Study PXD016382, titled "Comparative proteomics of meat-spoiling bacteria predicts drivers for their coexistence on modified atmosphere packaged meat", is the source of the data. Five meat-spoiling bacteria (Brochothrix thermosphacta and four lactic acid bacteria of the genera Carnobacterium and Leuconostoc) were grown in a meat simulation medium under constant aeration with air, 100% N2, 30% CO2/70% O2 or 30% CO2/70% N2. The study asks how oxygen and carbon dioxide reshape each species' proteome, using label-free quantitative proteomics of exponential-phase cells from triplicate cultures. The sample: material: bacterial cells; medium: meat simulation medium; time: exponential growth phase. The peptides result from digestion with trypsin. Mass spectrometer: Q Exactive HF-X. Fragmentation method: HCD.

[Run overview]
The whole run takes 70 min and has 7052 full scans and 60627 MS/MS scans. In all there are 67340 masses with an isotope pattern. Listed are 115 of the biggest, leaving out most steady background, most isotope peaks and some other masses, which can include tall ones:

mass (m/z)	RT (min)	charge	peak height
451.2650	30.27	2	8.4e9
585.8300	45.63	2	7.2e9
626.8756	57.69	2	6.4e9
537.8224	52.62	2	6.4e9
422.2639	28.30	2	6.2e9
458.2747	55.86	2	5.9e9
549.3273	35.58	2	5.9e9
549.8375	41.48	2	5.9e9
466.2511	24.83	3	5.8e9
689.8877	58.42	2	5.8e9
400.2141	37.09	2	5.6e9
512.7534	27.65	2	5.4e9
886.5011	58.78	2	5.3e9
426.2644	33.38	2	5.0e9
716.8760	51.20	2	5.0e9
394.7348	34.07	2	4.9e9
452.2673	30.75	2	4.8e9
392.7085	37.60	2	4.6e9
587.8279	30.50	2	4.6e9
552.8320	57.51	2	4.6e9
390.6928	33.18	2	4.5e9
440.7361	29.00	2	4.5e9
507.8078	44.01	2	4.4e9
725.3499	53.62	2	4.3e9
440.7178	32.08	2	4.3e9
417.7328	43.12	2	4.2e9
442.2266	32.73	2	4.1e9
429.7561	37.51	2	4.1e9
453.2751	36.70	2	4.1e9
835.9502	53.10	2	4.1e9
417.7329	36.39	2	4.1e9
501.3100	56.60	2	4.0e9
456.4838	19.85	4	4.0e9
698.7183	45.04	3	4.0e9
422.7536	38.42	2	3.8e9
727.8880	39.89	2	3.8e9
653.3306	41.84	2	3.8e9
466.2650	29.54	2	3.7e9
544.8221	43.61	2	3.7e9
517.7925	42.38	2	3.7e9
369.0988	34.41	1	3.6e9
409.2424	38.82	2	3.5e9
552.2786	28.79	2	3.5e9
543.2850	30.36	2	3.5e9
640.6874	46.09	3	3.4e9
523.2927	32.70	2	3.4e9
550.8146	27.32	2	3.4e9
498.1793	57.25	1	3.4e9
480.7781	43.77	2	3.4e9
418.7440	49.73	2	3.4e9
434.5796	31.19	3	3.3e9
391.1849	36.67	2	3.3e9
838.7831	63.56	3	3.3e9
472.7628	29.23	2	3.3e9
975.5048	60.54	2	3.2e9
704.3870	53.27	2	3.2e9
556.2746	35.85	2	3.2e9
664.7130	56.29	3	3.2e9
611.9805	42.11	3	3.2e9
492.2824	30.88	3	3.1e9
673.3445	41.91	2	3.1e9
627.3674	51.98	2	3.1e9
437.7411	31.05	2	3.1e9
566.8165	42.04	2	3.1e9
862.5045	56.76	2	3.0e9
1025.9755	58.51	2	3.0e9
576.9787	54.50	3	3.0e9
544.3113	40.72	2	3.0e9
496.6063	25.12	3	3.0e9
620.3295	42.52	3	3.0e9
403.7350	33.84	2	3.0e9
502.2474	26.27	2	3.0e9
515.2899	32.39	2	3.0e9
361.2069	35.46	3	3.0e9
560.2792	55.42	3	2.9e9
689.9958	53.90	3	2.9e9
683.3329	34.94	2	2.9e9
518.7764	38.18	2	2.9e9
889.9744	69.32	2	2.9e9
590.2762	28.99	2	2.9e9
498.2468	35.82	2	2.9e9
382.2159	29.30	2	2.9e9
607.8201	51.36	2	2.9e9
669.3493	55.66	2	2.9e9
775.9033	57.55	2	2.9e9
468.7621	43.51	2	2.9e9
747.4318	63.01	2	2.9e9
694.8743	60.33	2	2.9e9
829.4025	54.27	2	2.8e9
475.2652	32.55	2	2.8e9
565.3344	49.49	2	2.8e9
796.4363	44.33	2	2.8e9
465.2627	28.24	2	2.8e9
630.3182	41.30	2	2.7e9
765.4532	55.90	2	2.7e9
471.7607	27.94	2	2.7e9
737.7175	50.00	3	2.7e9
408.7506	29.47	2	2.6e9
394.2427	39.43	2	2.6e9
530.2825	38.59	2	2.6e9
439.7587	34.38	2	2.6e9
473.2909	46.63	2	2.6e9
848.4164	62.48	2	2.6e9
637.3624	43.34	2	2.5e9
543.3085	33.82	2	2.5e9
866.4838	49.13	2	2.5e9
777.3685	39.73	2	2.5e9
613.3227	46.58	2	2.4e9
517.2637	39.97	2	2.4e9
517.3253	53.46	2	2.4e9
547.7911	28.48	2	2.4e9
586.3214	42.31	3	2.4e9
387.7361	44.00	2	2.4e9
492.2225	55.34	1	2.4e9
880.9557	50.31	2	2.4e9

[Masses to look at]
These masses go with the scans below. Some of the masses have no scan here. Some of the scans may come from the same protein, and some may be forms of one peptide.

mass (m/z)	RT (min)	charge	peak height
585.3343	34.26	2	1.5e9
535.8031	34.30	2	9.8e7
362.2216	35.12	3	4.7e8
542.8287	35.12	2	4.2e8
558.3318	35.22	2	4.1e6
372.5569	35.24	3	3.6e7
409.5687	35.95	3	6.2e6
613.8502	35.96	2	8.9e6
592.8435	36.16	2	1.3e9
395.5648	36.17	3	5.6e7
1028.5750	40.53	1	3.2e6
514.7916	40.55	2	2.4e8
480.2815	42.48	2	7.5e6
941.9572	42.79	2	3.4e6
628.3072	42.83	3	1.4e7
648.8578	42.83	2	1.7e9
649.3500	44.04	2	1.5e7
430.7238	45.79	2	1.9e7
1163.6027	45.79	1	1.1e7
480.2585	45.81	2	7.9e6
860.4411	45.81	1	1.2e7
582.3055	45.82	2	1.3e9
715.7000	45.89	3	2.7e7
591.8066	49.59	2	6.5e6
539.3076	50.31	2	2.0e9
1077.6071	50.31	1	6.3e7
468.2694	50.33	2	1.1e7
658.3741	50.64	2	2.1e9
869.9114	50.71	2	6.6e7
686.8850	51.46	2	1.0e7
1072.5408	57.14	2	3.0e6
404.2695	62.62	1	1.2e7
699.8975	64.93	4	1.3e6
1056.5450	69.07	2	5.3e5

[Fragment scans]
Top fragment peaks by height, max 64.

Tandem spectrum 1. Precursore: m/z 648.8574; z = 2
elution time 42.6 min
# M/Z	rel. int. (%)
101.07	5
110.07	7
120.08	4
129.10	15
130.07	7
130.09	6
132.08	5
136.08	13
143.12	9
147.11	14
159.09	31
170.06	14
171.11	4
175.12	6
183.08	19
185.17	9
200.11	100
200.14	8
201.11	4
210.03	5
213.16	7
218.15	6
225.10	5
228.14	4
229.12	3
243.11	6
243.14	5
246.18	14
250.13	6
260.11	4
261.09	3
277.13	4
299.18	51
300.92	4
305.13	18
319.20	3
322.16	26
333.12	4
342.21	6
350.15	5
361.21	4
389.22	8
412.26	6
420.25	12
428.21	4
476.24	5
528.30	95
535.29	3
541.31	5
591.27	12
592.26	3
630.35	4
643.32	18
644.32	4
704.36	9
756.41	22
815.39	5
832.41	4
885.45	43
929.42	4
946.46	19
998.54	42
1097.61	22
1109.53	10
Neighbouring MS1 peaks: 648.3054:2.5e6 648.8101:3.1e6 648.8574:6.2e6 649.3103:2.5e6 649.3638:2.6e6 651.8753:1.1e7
Fragment annotation:
175.12  y1
528.30  y5
643.32  y6
756.41  y7
885.45  y8
998.54  y9
1097.61  y10
200.11  b2
299.18  b3
412.26  b4
541.31  b5
183.08  b2-NH3
185.17  internal VI-CO
213.16  internal VI
228.14  internal QV
229.12  internal ID
243.14  internal IE
342.21  internal VIE
101.07  Imm-Q
201.11  b2 M+1
Call: AQVIEIDPANAR (0.99)
From: 30S ribosomal protein S1 (rpsA, A0AB35G0T7)
Probable co-eluting peptide: WYNQLDDDVK (2+), giving y1 147.11, y2 246.18, b2 350.15, y3 361.21, y4 476.24, y5 591.27, b4 592.26, y6 704.36, y8 946.46, y9 1109.53

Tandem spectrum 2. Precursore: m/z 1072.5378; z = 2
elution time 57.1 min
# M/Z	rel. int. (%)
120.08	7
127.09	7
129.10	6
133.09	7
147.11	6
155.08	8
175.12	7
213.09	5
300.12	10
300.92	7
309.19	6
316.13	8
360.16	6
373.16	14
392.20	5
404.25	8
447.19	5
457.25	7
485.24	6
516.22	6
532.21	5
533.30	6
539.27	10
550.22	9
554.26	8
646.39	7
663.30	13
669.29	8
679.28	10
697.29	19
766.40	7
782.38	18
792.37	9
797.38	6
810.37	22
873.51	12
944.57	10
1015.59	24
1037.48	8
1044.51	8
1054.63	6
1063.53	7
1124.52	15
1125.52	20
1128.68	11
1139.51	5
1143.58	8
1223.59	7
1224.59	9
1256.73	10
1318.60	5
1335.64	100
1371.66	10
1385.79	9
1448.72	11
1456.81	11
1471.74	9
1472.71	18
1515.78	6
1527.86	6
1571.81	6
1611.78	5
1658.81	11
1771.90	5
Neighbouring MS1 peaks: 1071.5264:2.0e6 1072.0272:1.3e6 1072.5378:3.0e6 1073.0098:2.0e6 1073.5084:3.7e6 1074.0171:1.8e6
Fragment annotation:
147.11  y1
404.25  y4
533.30  y5
646.39  y6
873.51  y9
944.57  y10
1015.59  y11
1128.68  y12
1256.73  y13
1385.79  y14
1456.81  y15
1527.86  y16
1771.90  y18
155.08  b2
373.16  b3
1611.78  b16
129.10  y1-H2O
127.09  a2
1063.53  prec-H2O 2+
Call: GPW(+31.99)DEAAEQIAAGAVLEGTVK (0.90)
From: 30S ribosomal protein S1 (rpsA, A0AB35G0T7)

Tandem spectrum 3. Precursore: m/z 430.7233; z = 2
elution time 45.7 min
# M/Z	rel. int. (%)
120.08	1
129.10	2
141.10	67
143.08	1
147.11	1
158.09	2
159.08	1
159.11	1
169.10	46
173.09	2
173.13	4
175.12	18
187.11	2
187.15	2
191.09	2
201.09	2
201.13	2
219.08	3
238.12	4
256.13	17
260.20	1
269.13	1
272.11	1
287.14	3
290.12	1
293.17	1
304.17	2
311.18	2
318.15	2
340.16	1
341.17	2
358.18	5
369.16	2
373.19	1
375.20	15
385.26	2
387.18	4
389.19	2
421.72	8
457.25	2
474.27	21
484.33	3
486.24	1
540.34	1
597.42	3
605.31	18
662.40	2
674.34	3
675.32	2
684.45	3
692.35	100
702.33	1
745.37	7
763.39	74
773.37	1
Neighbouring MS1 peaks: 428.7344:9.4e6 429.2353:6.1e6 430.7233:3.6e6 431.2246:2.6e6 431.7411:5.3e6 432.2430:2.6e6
Fragment annotation:
175.12  y1
304.17  y2
375.20  y3
474.27  y4
605.31  y5
692.35  y6
763.39  y7
169.10  b2
256.13  b3
387.18  b4
486.24  b5
158.09  y1-NH3
287.14  y2-NH3
358.18  y3-NH3
457.25  y4-NH3
674.34  y6-H2O
675.32  y6-NH3
745.37  y7-H2O
373.19  y7-H2O 2+
238.12  b3-H2O
369.16  b4-H2O
141.10  a2
421.72  prec-H2O 2+
159.08  internal AS
173.09  internal AE-CO
191.09  internal SM-CO
201.09  internal AE
219.08  internal SM
272.11  internal ASM-H2O
290.12  internal ASM
318.15  internal SMV
389.19  internal ASMV
Call: PASMVAER (0.99)
From: 30S ribosomal protein S1 (rpsA, A0AB35G0T7)

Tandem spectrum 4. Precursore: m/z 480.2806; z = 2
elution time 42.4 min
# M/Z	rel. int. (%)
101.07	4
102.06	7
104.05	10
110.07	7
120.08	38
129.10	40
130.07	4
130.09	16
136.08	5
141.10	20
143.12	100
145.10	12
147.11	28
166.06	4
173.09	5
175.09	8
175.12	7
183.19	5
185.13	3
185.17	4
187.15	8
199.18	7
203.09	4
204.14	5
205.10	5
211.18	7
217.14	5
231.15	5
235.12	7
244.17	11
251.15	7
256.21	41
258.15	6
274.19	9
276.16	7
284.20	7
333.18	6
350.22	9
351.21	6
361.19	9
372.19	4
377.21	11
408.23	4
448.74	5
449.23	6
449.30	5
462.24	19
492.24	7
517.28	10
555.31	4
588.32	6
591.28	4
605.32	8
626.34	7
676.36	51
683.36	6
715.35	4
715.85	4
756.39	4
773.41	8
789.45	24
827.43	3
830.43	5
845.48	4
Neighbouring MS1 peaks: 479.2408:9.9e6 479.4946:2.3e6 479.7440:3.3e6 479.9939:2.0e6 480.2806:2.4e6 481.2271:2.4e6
Fragment annotation:
147.11  y1
276.16  y2
377.21  y3
492.24  y4
605.32  y5
676.36  y6
789.45  y7
284.20  b2
129.10  y1-H2O
130.09  y1-NH3
258.15  y2-H2O
143.12  a1
256.21  a2
185.13  internal LA
102.06  Imm-E
Call: (+57.02)-ILALDTEK (0.85)
From: 30S ribosomal protein S1 (rpsA, A0AB35G0T7)

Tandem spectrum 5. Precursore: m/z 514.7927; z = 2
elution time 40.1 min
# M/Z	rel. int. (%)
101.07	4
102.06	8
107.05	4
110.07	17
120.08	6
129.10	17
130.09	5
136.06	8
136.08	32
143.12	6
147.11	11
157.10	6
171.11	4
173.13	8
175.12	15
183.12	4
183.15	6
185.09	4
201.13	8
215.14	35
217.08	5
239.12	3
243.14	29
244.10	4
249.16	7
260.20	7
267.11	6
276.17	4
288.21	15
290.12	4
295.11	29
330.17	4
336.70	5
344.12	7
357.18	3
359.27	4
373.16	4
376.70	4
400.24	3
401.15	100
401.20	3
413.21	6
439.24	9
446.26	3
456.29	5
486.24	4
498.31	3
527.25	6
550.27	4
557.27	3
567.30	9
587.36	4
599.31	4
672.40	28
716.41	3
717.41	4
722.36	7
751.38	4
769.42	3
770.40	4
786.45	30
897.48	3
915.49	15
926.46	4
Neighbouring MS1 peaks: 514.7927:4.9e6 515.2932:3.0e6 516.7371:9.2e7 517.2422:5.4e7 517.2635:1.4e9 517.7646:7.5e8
Fragment annotation:
147.11  y1
260.20  y2
359.27  y3
672.40  y6
336.70  y6 2+
786.45  y7
915.49  y8
243.14  b2
357.18  b3
129.10  y1-H2O
130.09  y1-NH3
769.42  y7-NH3
897.48  y8-H2O
751.38  b7-H2O
215.14  a2
413.21  internal PSEV
102.06  Imm-E
Call: IENPSEVLK (0.99)
From: 30S ribosomal protein S1 (rpsA, A0AB35G0T7)

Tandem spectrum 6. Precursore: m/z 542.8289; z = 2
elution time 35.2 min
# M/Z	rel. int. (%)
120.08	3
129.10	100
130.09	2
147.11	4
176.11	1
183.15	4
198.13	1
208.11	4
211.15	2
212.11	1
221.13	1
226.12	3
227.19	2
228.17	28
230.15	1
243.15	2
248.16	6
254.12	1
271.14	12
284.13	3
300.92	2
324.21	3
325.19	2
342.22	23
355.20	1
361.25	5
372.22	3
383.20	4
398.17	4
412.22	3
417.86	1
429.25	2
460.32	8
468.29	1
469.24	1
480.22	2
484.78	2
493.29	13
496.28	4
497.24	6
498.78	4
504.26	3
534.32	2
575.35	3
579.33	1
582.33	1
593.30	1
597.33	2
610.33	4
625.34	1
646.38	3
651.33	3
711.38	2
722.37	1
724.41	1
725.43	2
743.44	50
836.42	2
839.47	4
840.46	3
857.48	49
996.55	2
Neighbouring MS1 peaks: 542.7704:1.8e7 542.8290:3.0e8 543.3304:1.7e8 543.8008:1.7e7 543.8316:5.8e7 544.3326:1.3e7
Fragment annotation:
147.11  y1
248.16  y2
361.25  y3
460.32  y4
575.35  y5
646.38  y6
743.44  y7
372.22  y7 2+
857.48  y8
429.25  y8 2+
493.29  y9 2+
228.17  b2
342.22  b3
625.34  b6
724.41  b7
129.10  y1-H2O
130.09  y1-NH3
230.15  y2-H2O
725.43  y7-H2O
839.47  y8-H2O
840.46  y8-NH3
484.78  y9-NH3 2+
211.15  b2-NH3
324.21  b3-H2O
325.19  b3-NH3
534.32  prec-NH3 2+
212.11  internal NP
243.15  internal KN
284.13  internal PAD
383.20  internal PADV
398.17  internal NPAD
496.28  internal PADVL
597.33  internal PADVLT
Call: VKNPADVLTK (0.99)
From: 30S ribosomal protein S1 (rpsA, A0AB35G0T7)
Probable co-eluting peptide: FTNAFGSNAR (2+), giving y5 504.26, y6 651.33, y7 722.37, y8 836.42

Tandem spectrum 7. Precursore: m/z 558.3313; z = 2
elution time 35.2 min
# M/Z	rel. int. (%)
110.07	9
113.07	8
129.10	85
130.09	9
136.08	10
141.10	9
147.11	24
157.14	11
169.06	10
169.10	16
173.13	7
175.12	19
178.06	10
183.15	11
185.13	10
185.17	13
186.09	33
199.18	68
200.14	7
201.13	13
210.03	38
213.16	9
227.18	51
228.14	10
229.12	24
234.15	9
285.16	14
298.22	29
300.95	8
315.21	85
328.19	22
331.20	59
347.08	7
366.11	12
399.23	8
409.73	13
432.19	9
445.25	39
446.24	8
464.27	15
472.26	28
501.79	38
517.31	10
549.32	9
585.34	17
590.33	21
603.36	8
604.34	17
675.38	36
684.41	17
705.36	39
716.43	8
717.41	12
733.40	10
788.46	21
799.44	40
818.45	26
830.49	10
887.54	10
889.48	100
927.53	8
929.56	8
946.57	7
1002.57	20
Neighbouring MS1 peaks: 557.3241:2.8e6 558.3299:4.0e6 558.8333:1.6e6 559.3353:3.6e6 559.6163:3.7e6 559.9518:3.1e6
Fragment annotation:
175.12  y1
590.33  y5
705.36  y6
818.45  y7
409.73  y7 2+
889.48  y8
445.25  y8 2+
1002.57  y9
501.79  y9 2+
227.18  b2
298.22  b3
472.26  y4-NH3
199.18  a2
549.32  prec-H2O 2+
Call: ILALDTEKGR (0.99)
From: 30S ribosomal protein S1 (rpsA, A0AB35G0T7)
Probable co-eluting peptide: GMKDVLPAER (2+), giving b4 432.19, y5 585.34, y6 684.41, y7 799.44

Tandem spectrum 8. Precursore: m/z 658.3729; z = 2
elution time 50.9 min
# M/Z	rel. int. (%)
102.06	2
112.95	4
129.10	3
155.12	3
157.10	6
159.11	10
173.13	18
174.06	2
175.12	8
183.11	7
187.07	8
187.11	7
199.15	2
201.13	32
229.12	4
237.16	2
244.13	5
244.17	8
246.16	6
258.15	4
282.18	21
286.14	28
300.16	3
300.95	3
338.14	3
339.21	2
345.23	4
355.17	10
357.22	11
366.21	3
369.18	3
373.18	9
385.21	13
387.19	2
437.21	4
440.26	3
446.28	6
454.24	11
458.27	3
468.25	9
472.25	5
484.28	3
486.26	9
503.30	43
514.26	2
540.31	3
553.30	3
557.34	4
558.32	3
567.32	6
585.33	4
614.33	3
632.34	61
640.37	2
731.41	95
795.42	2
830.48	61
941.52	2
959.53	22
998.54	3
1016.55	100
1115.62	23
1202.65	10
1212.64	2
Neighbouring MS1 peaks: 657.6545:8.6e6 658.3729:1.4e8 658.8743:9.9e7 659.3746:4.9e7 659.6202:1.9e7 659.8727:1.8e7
Fragment annotation:
175.12  y1
246.16  y2
345.23  y3
446.28  y4
503.30  y5
632.34  y6
731.41  y7
366.21  y7 2+
830.48  y8
959.53  y9
1016.55  y10
1115.62  y11
558.32  y11 2+
1202.65  y12
201.13  b2
357.22  b4
486.26  b5
585.33  b6
614.33  y6-H2O
941.52  y9-H2O
998.54  y10-H2O
183.11  b2-H2O
282.18  b3-H2O
339.21  b4-H2O
468.25  b5-H2O
567.32  b6-H2O
173.13  a2
458.27  a5
557.34  a6
129.10  internal VG-CO
157.10  internal VG
159.11  internal SV-CO
187.07  internal GE
187.11  internal SV
199.15  internal VV
229.12  internal EV
244.13  internal SVG
258.15  internal GTV
286.14  internal VGE
373.18  internal SVGE
385.21  internal VGEV
387.19  internal VEGT
102.06  Imm-E
Call: LSVGEVVEGTVAR (0.99)
From: 30S ribosomal protein S1 (rpsA, A0AB35G0T7)

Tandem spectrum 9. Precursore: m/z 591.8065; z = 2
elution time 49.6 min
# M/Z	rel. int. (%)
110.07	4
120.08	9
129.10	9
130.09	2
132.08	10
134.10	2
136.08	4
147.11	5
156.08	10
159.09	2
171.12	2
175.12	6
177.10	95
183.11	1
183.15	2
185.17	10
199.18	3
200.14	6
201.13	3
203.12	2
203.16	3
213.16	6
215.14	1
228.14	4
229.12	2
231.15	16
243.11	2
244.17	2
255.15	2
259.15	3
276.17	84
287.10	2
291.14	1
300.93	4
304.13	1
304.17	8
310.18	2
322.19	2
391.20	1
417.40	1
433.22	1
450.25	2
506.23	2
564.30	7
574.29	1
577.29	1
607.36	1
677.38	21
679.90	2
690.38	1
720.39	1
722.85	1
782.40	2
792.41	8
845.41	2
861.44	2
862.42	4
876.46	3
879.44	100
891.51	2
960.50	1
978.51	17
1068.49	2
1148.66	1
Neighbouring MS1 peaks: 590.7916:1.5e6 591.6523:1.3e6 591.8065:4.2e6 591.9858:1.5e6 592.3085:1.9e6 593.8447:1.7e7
Fragment annotation:
175.12  y1
322.19  y2
450.25  y3
564.30  y4
677.38  y5
792.41  y6
879.44  y7
978.51  y8
304.17  b2
391.20  b3
506.23  b4
433.22  y3-NH3
861.44  y7-H2O
862.42  y7-NH3
960.50  y8-H2O
177.10  a1
276.17  a2
200.14  internal LN-CO
201.13  internal DL-CO
228.14  internal LN
229.12  internal DL
243.11  internal NQ
120.08  Imm-F
Call: (+57.02)-FVSDLNQFR (0.85)
From: 30S ribosomal protein S1 (rpsA, A0AB35G0T7)

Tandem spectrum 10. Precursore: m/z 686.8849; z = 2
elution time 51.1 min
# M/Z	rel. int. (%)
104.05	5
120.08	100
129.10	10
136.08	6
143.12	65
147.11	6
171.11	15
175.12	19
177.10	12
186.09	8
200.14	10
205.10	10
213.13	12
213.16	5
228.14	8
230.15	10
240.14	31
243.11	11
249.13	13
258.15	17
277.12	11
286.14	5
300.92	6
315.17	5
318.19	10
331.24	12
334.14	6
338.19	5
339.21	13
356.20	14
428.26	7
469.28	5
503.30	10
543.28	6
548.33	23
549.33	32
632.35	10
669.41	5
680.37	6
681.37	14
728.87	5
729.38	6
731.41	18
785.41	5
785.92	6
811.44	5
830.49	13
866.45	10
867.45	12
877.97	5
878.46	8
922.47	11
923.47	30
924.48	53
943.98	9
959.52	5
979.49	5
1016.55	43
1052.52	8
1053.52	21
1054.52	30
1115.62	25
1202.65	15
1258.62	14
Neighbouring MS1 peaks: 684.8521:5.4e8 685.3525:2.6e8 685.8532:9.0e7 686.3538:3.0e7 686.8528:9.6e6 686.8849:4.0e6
Compared with scan 8, this peptide measures about 57.02 Da heavier. Recurring here: scan 8's y5, y6, y7, y8, y9, y10, y11 and y12. Moved by the same mass: scan 8's b2 to 258.15, b5 to 543.28.
Fragment annotation:
175.12  y1
503.30  y5
632.35  y6
731.41  y7
830.49  y8
959.52  y9
1016.55  y10
1115.62  y11
1202.65  y12
171.11  b1
258.15  b2
543.28  b5
240.14  b2-H2O
339.21  b3-H2O
143.12  a1
230.15  a2
286.14  internal VGE
Call: (+57.02)-LSVGEVVEGTVAR (0.85)
From: 30S ribosomal protein S1 (rpsA, A0AB35G0T7)

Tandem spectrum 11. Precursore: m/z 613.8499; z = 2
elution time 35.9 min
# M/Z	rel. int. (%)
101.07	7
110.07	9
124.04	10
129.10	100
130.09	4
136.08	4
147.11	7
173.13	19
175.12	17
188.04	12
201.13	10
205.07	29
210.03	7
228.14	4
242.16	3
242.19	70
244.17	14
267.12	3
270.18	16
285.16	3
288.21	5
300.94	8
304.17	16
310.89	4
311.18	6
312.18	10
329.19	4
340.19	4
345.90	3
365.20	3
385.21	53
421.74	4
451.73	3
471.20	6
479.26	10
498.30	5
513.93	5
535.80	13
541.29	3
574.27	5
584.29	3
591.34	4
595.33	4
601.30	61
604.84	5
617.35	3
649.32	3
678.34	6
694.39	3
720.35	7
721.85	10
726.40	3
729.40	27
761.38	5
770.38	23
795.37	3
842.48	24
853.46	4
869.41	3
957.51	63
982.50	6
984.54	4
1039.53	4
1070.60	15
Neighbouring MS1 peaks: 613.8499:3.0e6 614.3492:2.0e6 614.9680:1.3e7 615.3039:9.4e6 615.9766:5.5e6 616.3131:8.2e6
Fragment annotation:
175.12  y1
304.17  y2
601.30  y5
729.40  y6
365.20  y6 2+
842.48  y7
421.74  y7 2+
957.51  y8
479.26  y8 2+
1070.60  y9
535.80  y9 2+
270.18  b2
385.21  b3
498.30  b4
129.10  a1
242.19  a2
Call: (+57.02)-VLDIKPAEER (0.85)
From: 30S ribosomal protein S1 (rpsA, A0AB35G0T7)

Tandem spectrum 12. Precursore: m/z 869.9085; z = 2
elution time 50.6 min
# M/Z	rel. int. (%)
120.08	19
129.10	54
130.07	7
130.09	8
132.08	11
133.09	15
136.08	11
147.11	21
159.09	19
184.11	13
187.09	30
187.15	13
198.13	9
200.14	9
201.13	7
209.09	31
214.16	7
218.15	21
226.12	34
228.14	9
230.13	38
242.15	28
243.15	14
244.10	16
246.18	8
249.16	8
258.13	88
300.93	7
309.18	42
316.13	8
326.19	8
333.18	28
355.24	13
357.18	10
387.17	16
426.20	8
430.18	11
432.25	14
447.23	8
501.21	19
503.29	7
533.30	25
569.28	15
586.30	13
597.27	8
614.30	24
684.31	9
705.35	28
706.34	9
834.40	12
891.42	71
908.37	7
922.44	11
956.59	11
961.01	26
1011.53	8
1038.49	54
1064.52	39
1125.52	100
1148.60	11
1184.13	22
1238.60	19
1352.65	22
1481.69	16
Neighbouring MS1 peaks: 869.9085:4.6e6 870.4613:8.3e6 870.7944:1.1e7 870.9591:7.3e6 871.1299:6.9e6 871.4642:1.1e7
Fragment annotation:
147.11  y1
218.15  y2
333.18  y3
432.25  y4
533.30  y5
705.35  y7
834.40  y8
891.42  y9
1038.49  y10
1125.52  y11
1238.60  y12
1352.65  y13
1481.69  y14
258.13  b2
387.17  b3
501.21  b4
614.30  b5
129.10  y1-H2O
130.09  y1-NH3
200.14  y2-H2O
201.13  y2-NH3
597.27  b5-NH3
684.31  b6-NH3
230.13  a2
586.30  a5
228.14  internal NL
244.10  internal EN
316.13  internal WE
357.18  internal ENL
430.18  internal WEN
120.08  Imm-F
159.09  Imm-W
Call: AWENLSFGEGDTVDAK (0.99)
From: 30S ribosomal protein S1 (rpsA, A0AB35G0T7)

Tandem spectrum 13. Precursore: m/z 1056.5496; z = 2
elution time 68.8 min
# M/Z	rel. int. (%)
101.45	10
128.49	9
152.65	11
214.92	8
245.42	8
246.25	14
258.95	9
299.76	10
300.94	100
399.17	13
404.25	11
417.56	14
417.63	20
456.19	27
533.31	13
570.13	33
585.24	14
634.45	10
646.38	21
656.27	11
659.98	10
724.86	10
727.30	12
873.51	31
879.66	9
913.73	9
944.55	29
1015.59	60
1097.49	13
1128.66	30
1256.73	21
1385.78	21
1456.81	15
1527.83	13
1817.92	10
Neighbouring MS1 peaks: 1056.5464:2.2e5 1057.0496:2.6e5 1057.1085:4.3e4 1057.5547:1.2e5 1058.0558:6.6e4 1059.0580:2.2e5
Compared with scan 2, this peptide measures about 31.98 Da lighter. The peaks in common include that scan's y9, y10, y11, y12, y13, y14, y15 and y16.
Fragment annotation:
404.25  y4
533.31  y5
646.38  y6
873.51  y9
944.55  y10
1015.59  y11
1128.66  y12
1256.73  y13
1385.78  y14
1456.81  y15
1527.83  y16
456.19  b4
585.24  b5
656.27  b6
727.30  b7
1097.49  b10
399.17  internal PWD
Call: GPWDEAAEQIAAGAVLEGTVK (0.99)
From: 30S ribosomal protein S1 (rpsA, A0AB35G0T7)

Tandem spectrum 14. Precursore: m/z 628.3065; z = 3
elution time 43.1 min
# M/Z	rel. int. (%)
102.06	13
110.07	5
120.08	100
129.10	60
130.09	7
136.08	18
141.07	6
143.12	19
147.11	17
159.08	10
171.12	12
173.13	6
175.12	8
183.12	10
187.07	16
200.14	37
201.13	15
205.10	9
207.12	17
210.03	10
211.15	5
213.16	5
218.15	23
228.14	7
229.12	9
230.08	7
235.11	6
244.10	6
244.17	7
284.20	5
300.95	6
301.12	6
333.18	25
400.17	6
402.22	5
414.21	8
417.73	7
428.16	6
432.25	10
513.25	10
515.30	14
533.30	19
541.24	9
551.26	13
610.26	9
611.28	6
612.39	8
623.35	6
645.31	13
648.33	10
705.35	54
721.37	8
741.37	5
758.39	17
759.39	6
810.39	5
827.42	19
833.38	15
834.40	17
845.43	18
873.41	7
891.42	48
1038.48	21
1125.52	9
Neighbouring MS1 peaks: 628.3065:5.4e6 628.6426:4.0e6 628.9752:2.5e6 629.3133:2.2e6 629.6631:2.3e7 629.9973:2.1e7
Relative to scan 12, this peptide measures about 144.10 Da heavier. The peaks in common include that scan's y3, y4, y5, y7, y8, y9, y10 and y11. Shifted by that mass: scan 12's b2 to 402.22 (b3 here), b4 to 645.31 (b5 here), b5 to 758.39 (b6 here).
Fragment annotation:
147.11  y1
218.15  y2
333.18  y3
432.25  y4
533.30  y5
648.33  y6
705.35  y7
834.40  y8
891.42  y9
1038.48  y10
1125.52  y11
200.14  b2
402.22  b3
645.31  b5
758.39  b6
845.43  b7
833.38  b15 2+
129.10  y1-H2O
130.09  y1-NH3
201.13  y2-NH3
873.41  y9-H2O
183.12  b2-NH3
513.25  b4-H2O
741.37  b6-NH3
827.42  b7-H2O
414.21  b7-H2O 2+
159.08  internal GE-CO
187.07  internal GE
205.10  internal FG
207.12  internal SF-CO
228.14  internal NL
235.11  internal SF
244.10  internal EN
102.06  Imm-E
120.08  Imm-F
Call: KAW(+15.99)ENLSFGEGDTVDAK (0.90)
From: 30S ribosomal protein S1 (rpsA, A0AB35G0T7)

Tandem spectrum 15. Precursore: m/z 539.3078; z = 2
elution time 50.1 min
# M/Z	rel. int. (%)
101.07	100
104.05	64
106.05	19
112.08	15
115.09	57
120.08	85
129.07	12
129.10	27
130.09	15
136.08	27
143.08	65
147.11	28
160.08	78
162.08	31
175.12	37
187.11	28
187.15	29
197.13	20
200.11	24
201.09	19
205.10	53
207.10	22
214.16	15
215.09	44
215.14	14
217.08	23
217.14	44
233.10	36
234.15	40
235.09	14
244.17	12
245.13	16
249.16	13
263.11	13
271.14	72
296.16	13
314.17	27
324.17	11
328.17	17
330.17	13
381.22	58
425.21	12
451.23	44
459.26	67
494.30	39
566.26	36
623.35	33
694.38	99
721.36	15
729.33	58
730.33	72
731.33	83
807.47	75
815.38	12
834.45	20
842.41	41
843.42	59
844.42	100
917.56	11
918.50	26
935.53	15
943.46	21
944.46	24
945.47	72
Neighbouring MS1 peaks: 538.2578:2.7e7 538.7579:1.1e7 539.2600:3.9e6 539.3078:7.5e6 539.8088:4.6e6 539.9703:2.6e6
Fragment annotation:
147.11  y1
234.15  y2
381.22  y3
494.30  y4
623.35  y5
694.38  y6
807.47  y7
935.53  y8
143.08  b2
271.14  b3
129.10  y1-H2O
130.09  y1-NH3
918.50  y8-NH3
459.26  y8-H2O 2+
115.09  a2
296.16  internal LAE-H2O
314.17  internal LAE
101.07  Imm-Q
120.08  Imm-F
Call: AAQLAEIFSK (0.99)
From: 30S ribosomal protein S1 (rpsA, A0AB35G0T7)
Probable co-eluting peptide: MTLYDFER (2+), giving y1 175.12, b2 233.10, y3 451.23, y4 566.26, y5 729.33, y6 842.41, y7 943.46

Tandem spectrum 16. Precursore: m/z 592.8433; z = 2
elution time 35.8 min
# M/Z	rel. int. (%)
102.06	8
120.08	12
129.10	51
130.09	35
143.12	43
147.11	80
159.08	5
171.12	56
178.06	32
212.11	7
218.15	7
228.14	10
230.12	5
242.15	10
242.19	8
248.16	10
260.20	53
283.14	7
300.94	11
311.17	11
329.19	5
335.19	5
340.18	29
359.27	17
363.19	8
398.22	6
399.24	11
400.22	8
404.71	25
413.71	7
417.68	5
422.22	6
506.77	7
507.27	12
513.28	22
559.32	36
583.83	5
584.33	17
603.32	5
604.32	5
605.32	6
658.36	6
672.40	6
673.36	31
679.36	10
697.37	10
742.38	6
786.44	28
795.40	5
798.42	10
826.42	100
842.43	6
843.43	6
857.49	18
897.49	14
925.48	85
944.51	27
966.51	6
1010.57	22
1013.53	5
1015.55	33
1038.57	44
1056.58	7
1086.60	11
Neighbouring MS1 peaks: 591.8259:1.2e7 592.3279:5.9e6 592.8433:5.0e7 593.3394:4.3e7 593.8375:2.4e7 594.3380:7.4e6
Against scan 5, the neutral mass is about 156.10 Da heavier. The peaks in common include that scan's y1, y2, y3, y6 and y7. Moved by the same mass: scan 5's b2 to 399.24 (b3 here), b3 to 513.28 (b4 here).
Fragment annotation:
147.11  y1
260.20  y2
359.27  y3
672.40  y6
786.44  y7
399.24  b3
513.28  b4
697.37  b6
826.42  b7
413.71  b7 2+
925.48  b8
1038.57  b9
129.10  y1-H2O
130.09  y1-NH3
242.19  y2-H2O
1010.57  y9-H2O
679.36  b6-H2O
340.18  b6-H2O 2+
404.71  b7-H2O 2+
798.42  a7
897.49  a8
583.83  prec-H2O 2+
584.33  prec-NH3 2+
212.11  internal NP
102.06  Imm-E
Call: RIENPSEVLK (0.99)
From: 30S ribosomal protein S1 (rpsA, A0AB35G0T7)

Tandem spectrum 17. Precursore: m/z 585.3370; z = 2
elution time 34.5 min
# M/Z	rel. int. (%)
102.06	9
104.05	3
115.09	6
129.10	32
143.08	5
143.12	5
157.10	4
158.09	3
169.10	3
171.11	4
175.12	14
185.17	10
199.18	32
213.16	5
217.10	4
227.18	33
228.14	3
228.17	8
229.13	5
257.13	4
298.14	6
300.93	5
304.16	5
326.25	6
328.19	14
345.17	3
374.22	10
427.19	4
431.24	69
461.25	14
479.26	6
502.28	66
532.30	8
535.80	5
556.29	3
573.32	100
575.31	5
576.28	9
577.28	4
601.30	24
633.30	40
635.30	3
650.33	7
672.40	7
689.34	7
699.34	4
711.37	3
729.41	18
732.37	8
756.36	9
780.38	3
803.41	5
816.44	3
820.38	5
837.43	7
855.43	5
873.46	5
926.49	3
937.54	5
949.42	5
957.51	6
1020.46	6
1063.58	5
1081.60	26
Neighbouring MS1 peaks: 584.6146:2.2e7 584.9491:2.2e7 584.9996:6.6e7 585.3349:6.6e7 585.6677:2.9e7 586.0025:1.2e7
Relative to scan 11, the neutral mass is about 57.03 Da lighter. The peaks in common include scan 11's y1, y2, y5, y6, y8, y8 2+ and y9 2+. Moved by the same mass: that scan's b2 to 213.16, b3 to 328.19.
Fragment annotation:
175.12  y1
304.16  y2
601.30  y5
729.41  y6
957.51  y8
479.26  y8 2+
535.80  y9 2+
213.16  b2
328.19  b3
158.09  y1-NH3
185.17  a2
102.06  Imm-E
Call: VLDIKPAEER (0.90)
From: 30S ribosomal protein S1 (rpsA, A0AB35G0T7)

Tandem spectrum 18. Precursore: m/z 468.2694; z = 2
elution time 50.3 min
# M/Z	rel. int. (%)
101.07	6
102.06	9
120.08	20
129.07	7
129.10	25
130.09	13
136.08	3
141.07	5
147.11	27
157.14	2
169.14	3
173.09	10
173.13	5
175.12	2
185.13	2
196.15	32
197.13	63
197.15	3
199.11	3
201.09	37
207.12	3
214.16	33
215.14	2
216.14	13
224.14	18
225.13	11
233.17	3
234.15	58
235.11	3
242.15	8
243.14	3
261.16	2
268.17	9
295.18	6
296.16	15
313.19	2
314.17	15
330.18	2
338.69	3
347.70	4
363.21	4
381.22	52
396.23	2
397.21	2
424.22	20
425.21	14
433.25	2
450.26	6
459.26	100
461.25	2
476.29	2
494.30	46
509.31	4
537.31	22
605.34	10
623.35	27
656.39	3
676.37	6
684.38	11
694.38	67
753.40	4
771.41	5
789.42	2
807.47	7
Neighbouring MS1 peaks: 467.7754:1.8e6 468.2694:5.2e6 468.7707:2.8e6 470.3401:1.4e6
Compared with scan 15, this peptide measures about 142.08 Da lighter. The two peak together, so the shorter may have broken off the longer in the ion source. Recurring here: that scan's y1, y2, y3, y4, y5, y6 and y7.
Fragment annotation:
147.11  y1
234.15  y2
381.22  y3
494.30  y4
623.35  y5
694.38  y6
347.70  y6 2+
807.47  y7
242.15  b2
313.19  b3
789.42  b7
129.10  y1-H2O
130.09  y1-NH3
216.14  y2-H2O
363.21  y3-H2O
476.29  y4-H2O
605.34  y5-H2O
676.37  y6-H2O
338.69  y6-H2O 2+
224.14  b2-H2O
225.13  b2-NH3
295.18  b3-H2O
296.16  b3-NH3
424.22  b4-H2O
425.21  b4-NH3
537.31  b5-H2O
684.38  b6-H2O
771.41  b7-H2O
101.07  a1
214.16  a2
459.26  prec-H2O 2+
157.14  internal LA-CO
173.09  internal AE-CO
185.13  internal LA
201.09  internal AE
207.12  internal FS-CO
215.14  internal EI-CO
233.17  internal IF-CO
235.11  internal FS
243.14  internal EI
261.16  internal IF
314.17  internal LAE
461.25  internal AEIF
102.06  Imm-E
120.08  Imm-F
Call: QLAEIFSK (0.99)
From: 30S ribosomal protein S1 (rpsA, A0AB35G0T7)

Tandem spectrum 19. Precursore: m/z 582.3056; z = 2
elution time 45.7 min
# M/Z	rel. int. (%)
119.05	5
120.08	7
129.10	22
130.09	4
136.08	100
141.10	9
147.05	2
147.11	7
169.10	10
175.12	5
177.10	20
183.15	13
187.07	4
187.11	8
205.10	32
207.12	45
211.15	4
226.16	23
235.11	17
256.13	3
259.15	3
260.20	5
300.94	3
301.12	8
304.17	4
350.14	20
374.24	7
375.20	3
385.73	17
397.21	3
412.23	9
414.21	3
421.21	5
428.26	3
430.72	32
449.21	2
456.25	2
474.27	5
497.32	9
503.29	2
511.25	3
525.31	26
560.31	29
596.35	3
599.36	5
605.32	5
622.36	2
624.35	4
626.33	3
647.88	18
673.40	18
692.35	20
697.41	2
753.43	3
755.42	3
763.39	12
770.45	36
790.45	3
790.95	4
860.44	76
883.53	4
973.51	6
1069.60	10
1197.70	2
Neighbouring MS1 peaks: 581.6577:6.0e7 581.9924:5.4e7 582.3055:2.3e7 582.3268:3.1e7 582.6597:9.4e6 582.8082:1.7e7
Against scan 3, this peptide measures about 303.16 Da heavier. The two peak together, so the shorter may have broken off the longer in the ion source. The peaks in common include scan 3's y1, y3, y4, y5, y6 and y7.
Fragment annotation:
175.12  y1
375.20  y3
474.27  y4
605.32  y5
692.35  y6
763.39  y7
430.72  y8 2+
205.10  b2
304.17  b3
860.44  b9
177.10  a2
256.13  internal PAS
120.08  Imm-F
Call: GFVPASMVAER (0.99)
From: 30S ribosomal protein S1 (rpsA, A0AB35G0T7)

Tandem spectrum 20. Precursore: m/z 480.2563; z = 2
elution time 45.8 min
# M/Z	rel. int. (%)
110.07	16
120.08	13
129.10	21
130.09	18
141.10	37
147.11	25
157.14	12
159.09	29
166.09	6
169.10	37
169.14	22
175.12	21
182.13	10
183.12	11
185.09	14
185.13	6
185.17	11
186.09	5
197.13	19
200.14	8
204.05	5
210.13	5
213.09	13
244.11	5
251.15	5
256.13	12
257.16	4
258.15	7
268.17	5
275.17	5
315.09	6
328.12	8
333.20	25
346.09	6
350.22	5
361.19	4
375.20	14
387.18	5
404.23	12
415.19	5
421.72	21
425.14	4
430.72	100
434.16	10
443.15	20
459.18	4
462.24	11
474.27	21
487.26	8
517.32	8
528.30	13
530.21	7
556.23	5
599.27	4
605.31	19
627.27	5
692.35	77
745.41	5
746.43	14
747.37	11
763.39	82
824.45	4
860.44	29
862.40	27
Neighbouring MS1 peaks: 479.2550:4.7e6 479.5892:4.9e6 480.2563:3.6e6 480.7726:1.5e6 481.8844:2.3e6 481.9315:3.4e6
Against scan 3, this peptide measures about 99.07 Da heavier. The two peak together, so the shorter may have broken off the longer in the ion source. Recurring here: that scan's y1, y3, y4, y5, y6 and y7. Shifted by that mass: scan 3's b2 to 268.17 (b3 here).
Fragment annotation:
175.12  y1
375.20  y3
474.27  y4
605.31  y5
692.35  y6
763.39  y7
860.44  y8
430.72  y8 2+
197.13  b2
268.17  b3
421.72  y8-H2O 2+
169.14  a2
141.10  internal PA-CO
169.10  internal PA
256.13  internal PAS
387.18  internal PASM
Call: VPASMVAER (0.99)
From: 30S ribosomal protein S1 (rpsA, A0AB35G0T7)

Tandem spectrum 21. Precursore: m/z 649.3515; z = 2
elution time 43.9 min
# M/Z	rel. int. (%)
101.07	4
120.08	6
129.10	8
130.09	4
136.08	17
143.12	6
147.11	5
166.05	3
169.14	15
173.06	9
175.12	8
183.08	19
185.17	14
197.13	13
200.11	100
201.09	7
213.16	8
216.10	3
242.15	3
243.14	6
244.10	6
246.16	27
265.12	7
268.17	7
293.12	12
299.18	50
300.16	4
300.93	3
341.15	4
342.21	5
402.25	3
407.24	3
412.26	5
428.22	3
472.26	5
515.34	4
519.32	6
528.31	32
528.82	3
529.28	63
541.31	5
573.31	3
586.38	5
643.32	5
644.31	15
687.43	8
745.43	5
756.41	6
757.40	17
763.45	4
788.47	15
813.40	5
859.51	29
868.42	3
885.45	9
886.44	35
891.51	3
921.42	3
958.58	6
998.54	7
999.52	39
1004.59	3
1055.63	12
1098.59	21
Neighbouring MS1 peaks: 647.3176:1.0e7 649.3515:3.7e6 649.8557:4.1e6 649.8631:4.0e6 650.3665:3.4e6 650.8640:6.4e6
Relative to scan 1, this peptide measures about 0.99 Da heavier. The peaks in common include that scan's b2, b3, b4, b5 and y1. Moved by the same mass: scan 1's y5 to 529.28, y6 to 644.31, y7 to 757.40, y8 to 886.44, y9 to 999.52.
Fragment annotation:
175.12  y1
246.16  y2
529.28  y5
644.31  y6
757.40  y7
886.44  y8
999.52  y9
1098.59  y10
200.11  b2
299.18  b3
412.26  b4
541.31  b5
868.42  y8-H2O
183.08  b2-NH3
185.17  internal VI-CO
213.16  internal VI
243.14  internal IE
342.21  internal VIE
101.07  Imm-Q
Call: AQVIEIDPAN(+0.98)AR (0.95)
From: 30S ribosomal protein S1 (rpsA, A0AB35G0T7)

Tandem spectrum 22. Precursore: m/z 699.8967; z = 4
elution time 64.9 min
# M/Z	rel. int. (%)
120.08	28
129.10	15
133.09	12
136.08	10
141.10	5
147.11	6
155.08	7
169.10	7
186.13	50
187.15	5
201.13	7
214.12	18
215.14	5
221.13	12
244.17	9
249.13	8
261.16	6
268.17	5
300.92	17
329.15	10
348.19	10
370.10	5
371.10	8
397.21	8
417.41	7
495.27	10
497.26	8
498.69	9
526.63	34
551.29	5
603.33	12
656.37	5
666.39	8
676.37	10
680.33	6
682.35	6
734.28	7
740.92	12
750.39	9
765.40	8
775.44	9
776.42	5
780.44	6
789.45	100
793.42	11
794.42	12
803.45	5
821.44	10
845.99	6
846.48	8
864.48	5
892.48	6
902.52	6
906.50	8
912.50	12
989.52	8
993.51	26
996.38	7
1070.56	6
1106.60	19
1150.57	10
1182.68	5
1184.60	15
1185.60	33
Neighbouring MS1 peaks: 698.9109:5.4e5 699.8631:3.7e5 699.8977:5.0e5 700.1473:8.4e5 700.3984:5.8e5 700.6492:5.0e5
Fragment annotation:
147.11  y1
261.16  y2
348.19  y3
676.37  y6
775.44  y7
912.50  y8
740.92  y14 2+
789.45  y15 2+
526.63  y15 3+
845.99  y16 2+
902.52  y17 2+
765.40  b7
864.48  b8
993.51  b9
497.26  b9 2+
1106.60  b10
129.10  y1-H2O
780.44  y15-H2O 2+
268.17  internal LPG
397.21  internal PGIE
120.08  Imm-F
846.48  y16 2+ M+1
Call: VKDFGAFVEILPGIEGLVHVSQISNK (0.90)
From: 30S ribosomal protein S1 (rpsA, A0AB35G0T7)
Probable co-eluting peptide: NVDYLIEYGSPK (2+), giving b2 214.12, y2 244.17, b3 329.15, y5 551.29, y7 793.42, y8 906.50, y10 1184.60

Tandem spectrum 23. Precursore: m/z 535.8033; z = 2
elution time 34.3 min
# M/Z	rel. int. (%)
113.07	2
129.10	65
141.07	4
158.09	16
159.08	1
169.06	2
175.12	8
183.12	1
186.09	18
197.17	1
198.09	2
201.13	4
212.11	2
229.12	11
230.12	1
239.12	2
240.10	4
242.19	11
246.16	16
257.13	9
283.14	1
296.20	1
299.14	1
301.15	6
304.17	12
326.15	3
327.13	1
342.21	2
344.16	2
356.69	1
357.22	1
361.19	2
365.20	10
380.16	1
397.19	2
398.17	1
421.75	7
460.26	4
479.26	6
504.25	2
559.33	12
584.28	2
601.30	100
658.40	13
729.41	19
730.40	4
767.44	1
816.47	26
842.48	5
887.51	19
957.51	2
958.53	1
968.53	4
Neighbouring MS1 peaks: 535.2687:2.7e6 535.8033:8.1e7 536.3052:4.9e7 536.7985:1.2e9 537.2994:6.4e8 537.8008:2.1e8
Relative to scan 17, this peptide measures about 99.07 Da lighter. The peaks in common include that scan's y1, y2, y5, y8 and y8 2+. Shifted by that mass: scan 17's b3 to 229.12 (b2 here).
Fragment annotation:
175.12  y1
304.17  y2
504.25  y4
601.30  y5
301.15  y5 2+
365.20  y6 2+
842.48  y7
421.75  y7 2+
957.51  y8
479.26  y8 2+
229.12  b2
342.21  b3
767.44  b7
158.09  y1-NH3
584.28  y5-NH3
356.69  y6-NH3 2+
201.13  a2
242.19  internal IK
357.22  internal DIK
Call: LDIKPAEER (0.99)
From: 30S ribosomal protein S1 (rpsA, A0AB35G0T7)

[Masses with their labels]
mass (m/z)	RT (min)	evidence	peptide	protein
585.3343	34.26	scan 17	VLDIKPAEER	rpsA
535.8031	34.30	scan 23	LDIKPAEER	rpsA
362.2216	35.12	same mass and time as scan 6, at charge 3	VKNPADVLTK	rpsA
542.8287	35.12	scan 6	VKNPADVLTK	rpsA
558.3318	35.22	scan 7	ILALDTEKGR	rpsA
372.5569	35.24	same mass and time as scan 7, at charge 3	ILALDTEKGR	rpsA
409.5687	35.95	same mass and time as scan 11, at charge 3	(+57.02)-VLDIKPAEER	rpsA
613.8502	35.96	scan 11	(+57.02)-VLDIKPAEER	rpsA
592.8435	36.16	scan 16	RIENPSEVLK	rpsA
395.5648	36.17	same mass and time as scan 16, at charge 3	RIENPSEVLK	rpsA
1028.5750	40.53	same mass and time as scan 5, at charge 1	IENPSEVLK	rpsA
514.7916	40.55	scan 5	IENPSEVLK	rpsA
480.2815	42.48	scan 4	(+57.02)-ILALDTEK	rpsA
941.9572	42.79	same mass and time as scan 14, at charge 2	KAW(+15.99)ENLSFGEGDTVDAK	rpsA
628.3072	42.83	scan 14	KAW(+15.99)ENLSFGEGDTVDAK	rpsA
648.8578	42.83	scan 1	AQVIEIDPANAR	rpsA
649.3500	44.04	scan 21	AQVIEIDPAN(+0.98)AR	rpsA
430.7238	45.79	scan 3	PASMVAER	rpsA
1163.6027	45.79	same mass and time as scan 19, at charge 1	GFVPASMVAER	rpsA
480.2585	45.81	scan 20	VPASMVAER	rpsA
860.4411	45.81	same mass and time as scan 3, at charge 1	PASMVAER	rpsA
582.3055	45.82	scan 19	GFVPASMVAER	rpsA
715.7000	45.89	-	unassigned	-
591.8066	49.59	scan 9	(+57.02)-FVSDLNQFR	rpsA
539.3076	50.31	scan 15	AAQLAEIFSK	rpsA
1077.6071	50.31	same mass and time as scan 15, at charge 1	AAQLAEIFSK	rpsA
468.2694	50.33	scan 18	QLAEIFSK	rpsA
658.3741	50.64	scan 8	LSVGEVVEGTVAR	rpsA
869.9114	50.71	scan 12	AWENLSFGEGDTVDAK	rpsA
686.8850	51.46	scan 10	(+57.02)-LSVGEVVEGTVAR	rpsA
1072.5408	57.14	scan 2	GPW(+31.99)DEAAEQIAAGAVLEGTVK	rpsA
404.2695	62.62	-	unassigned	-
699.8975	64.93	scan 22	VKDFGAFVEILPGIEGLVHVSQISNK	rpsA
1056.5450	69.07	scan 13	GPWDEAAEQIAAGAVLEGTVK	rpsA

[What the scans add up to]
- Scans 1, 2, 3, 4, 5, 6, 7, 8, 9, 10, 11, 12, 13, 14, 15, 16, 17, 18, 19, 20, 21, 22 and 23: 19 peptides of 30S ribosomal protein S1 (rpsA, A0AB35G0T7). These scans cover residues 101-117, 135-154, 160-171, 185-207, 234-243, 251-260, 271-291, 293-328 and 337-346 of its 397 residues.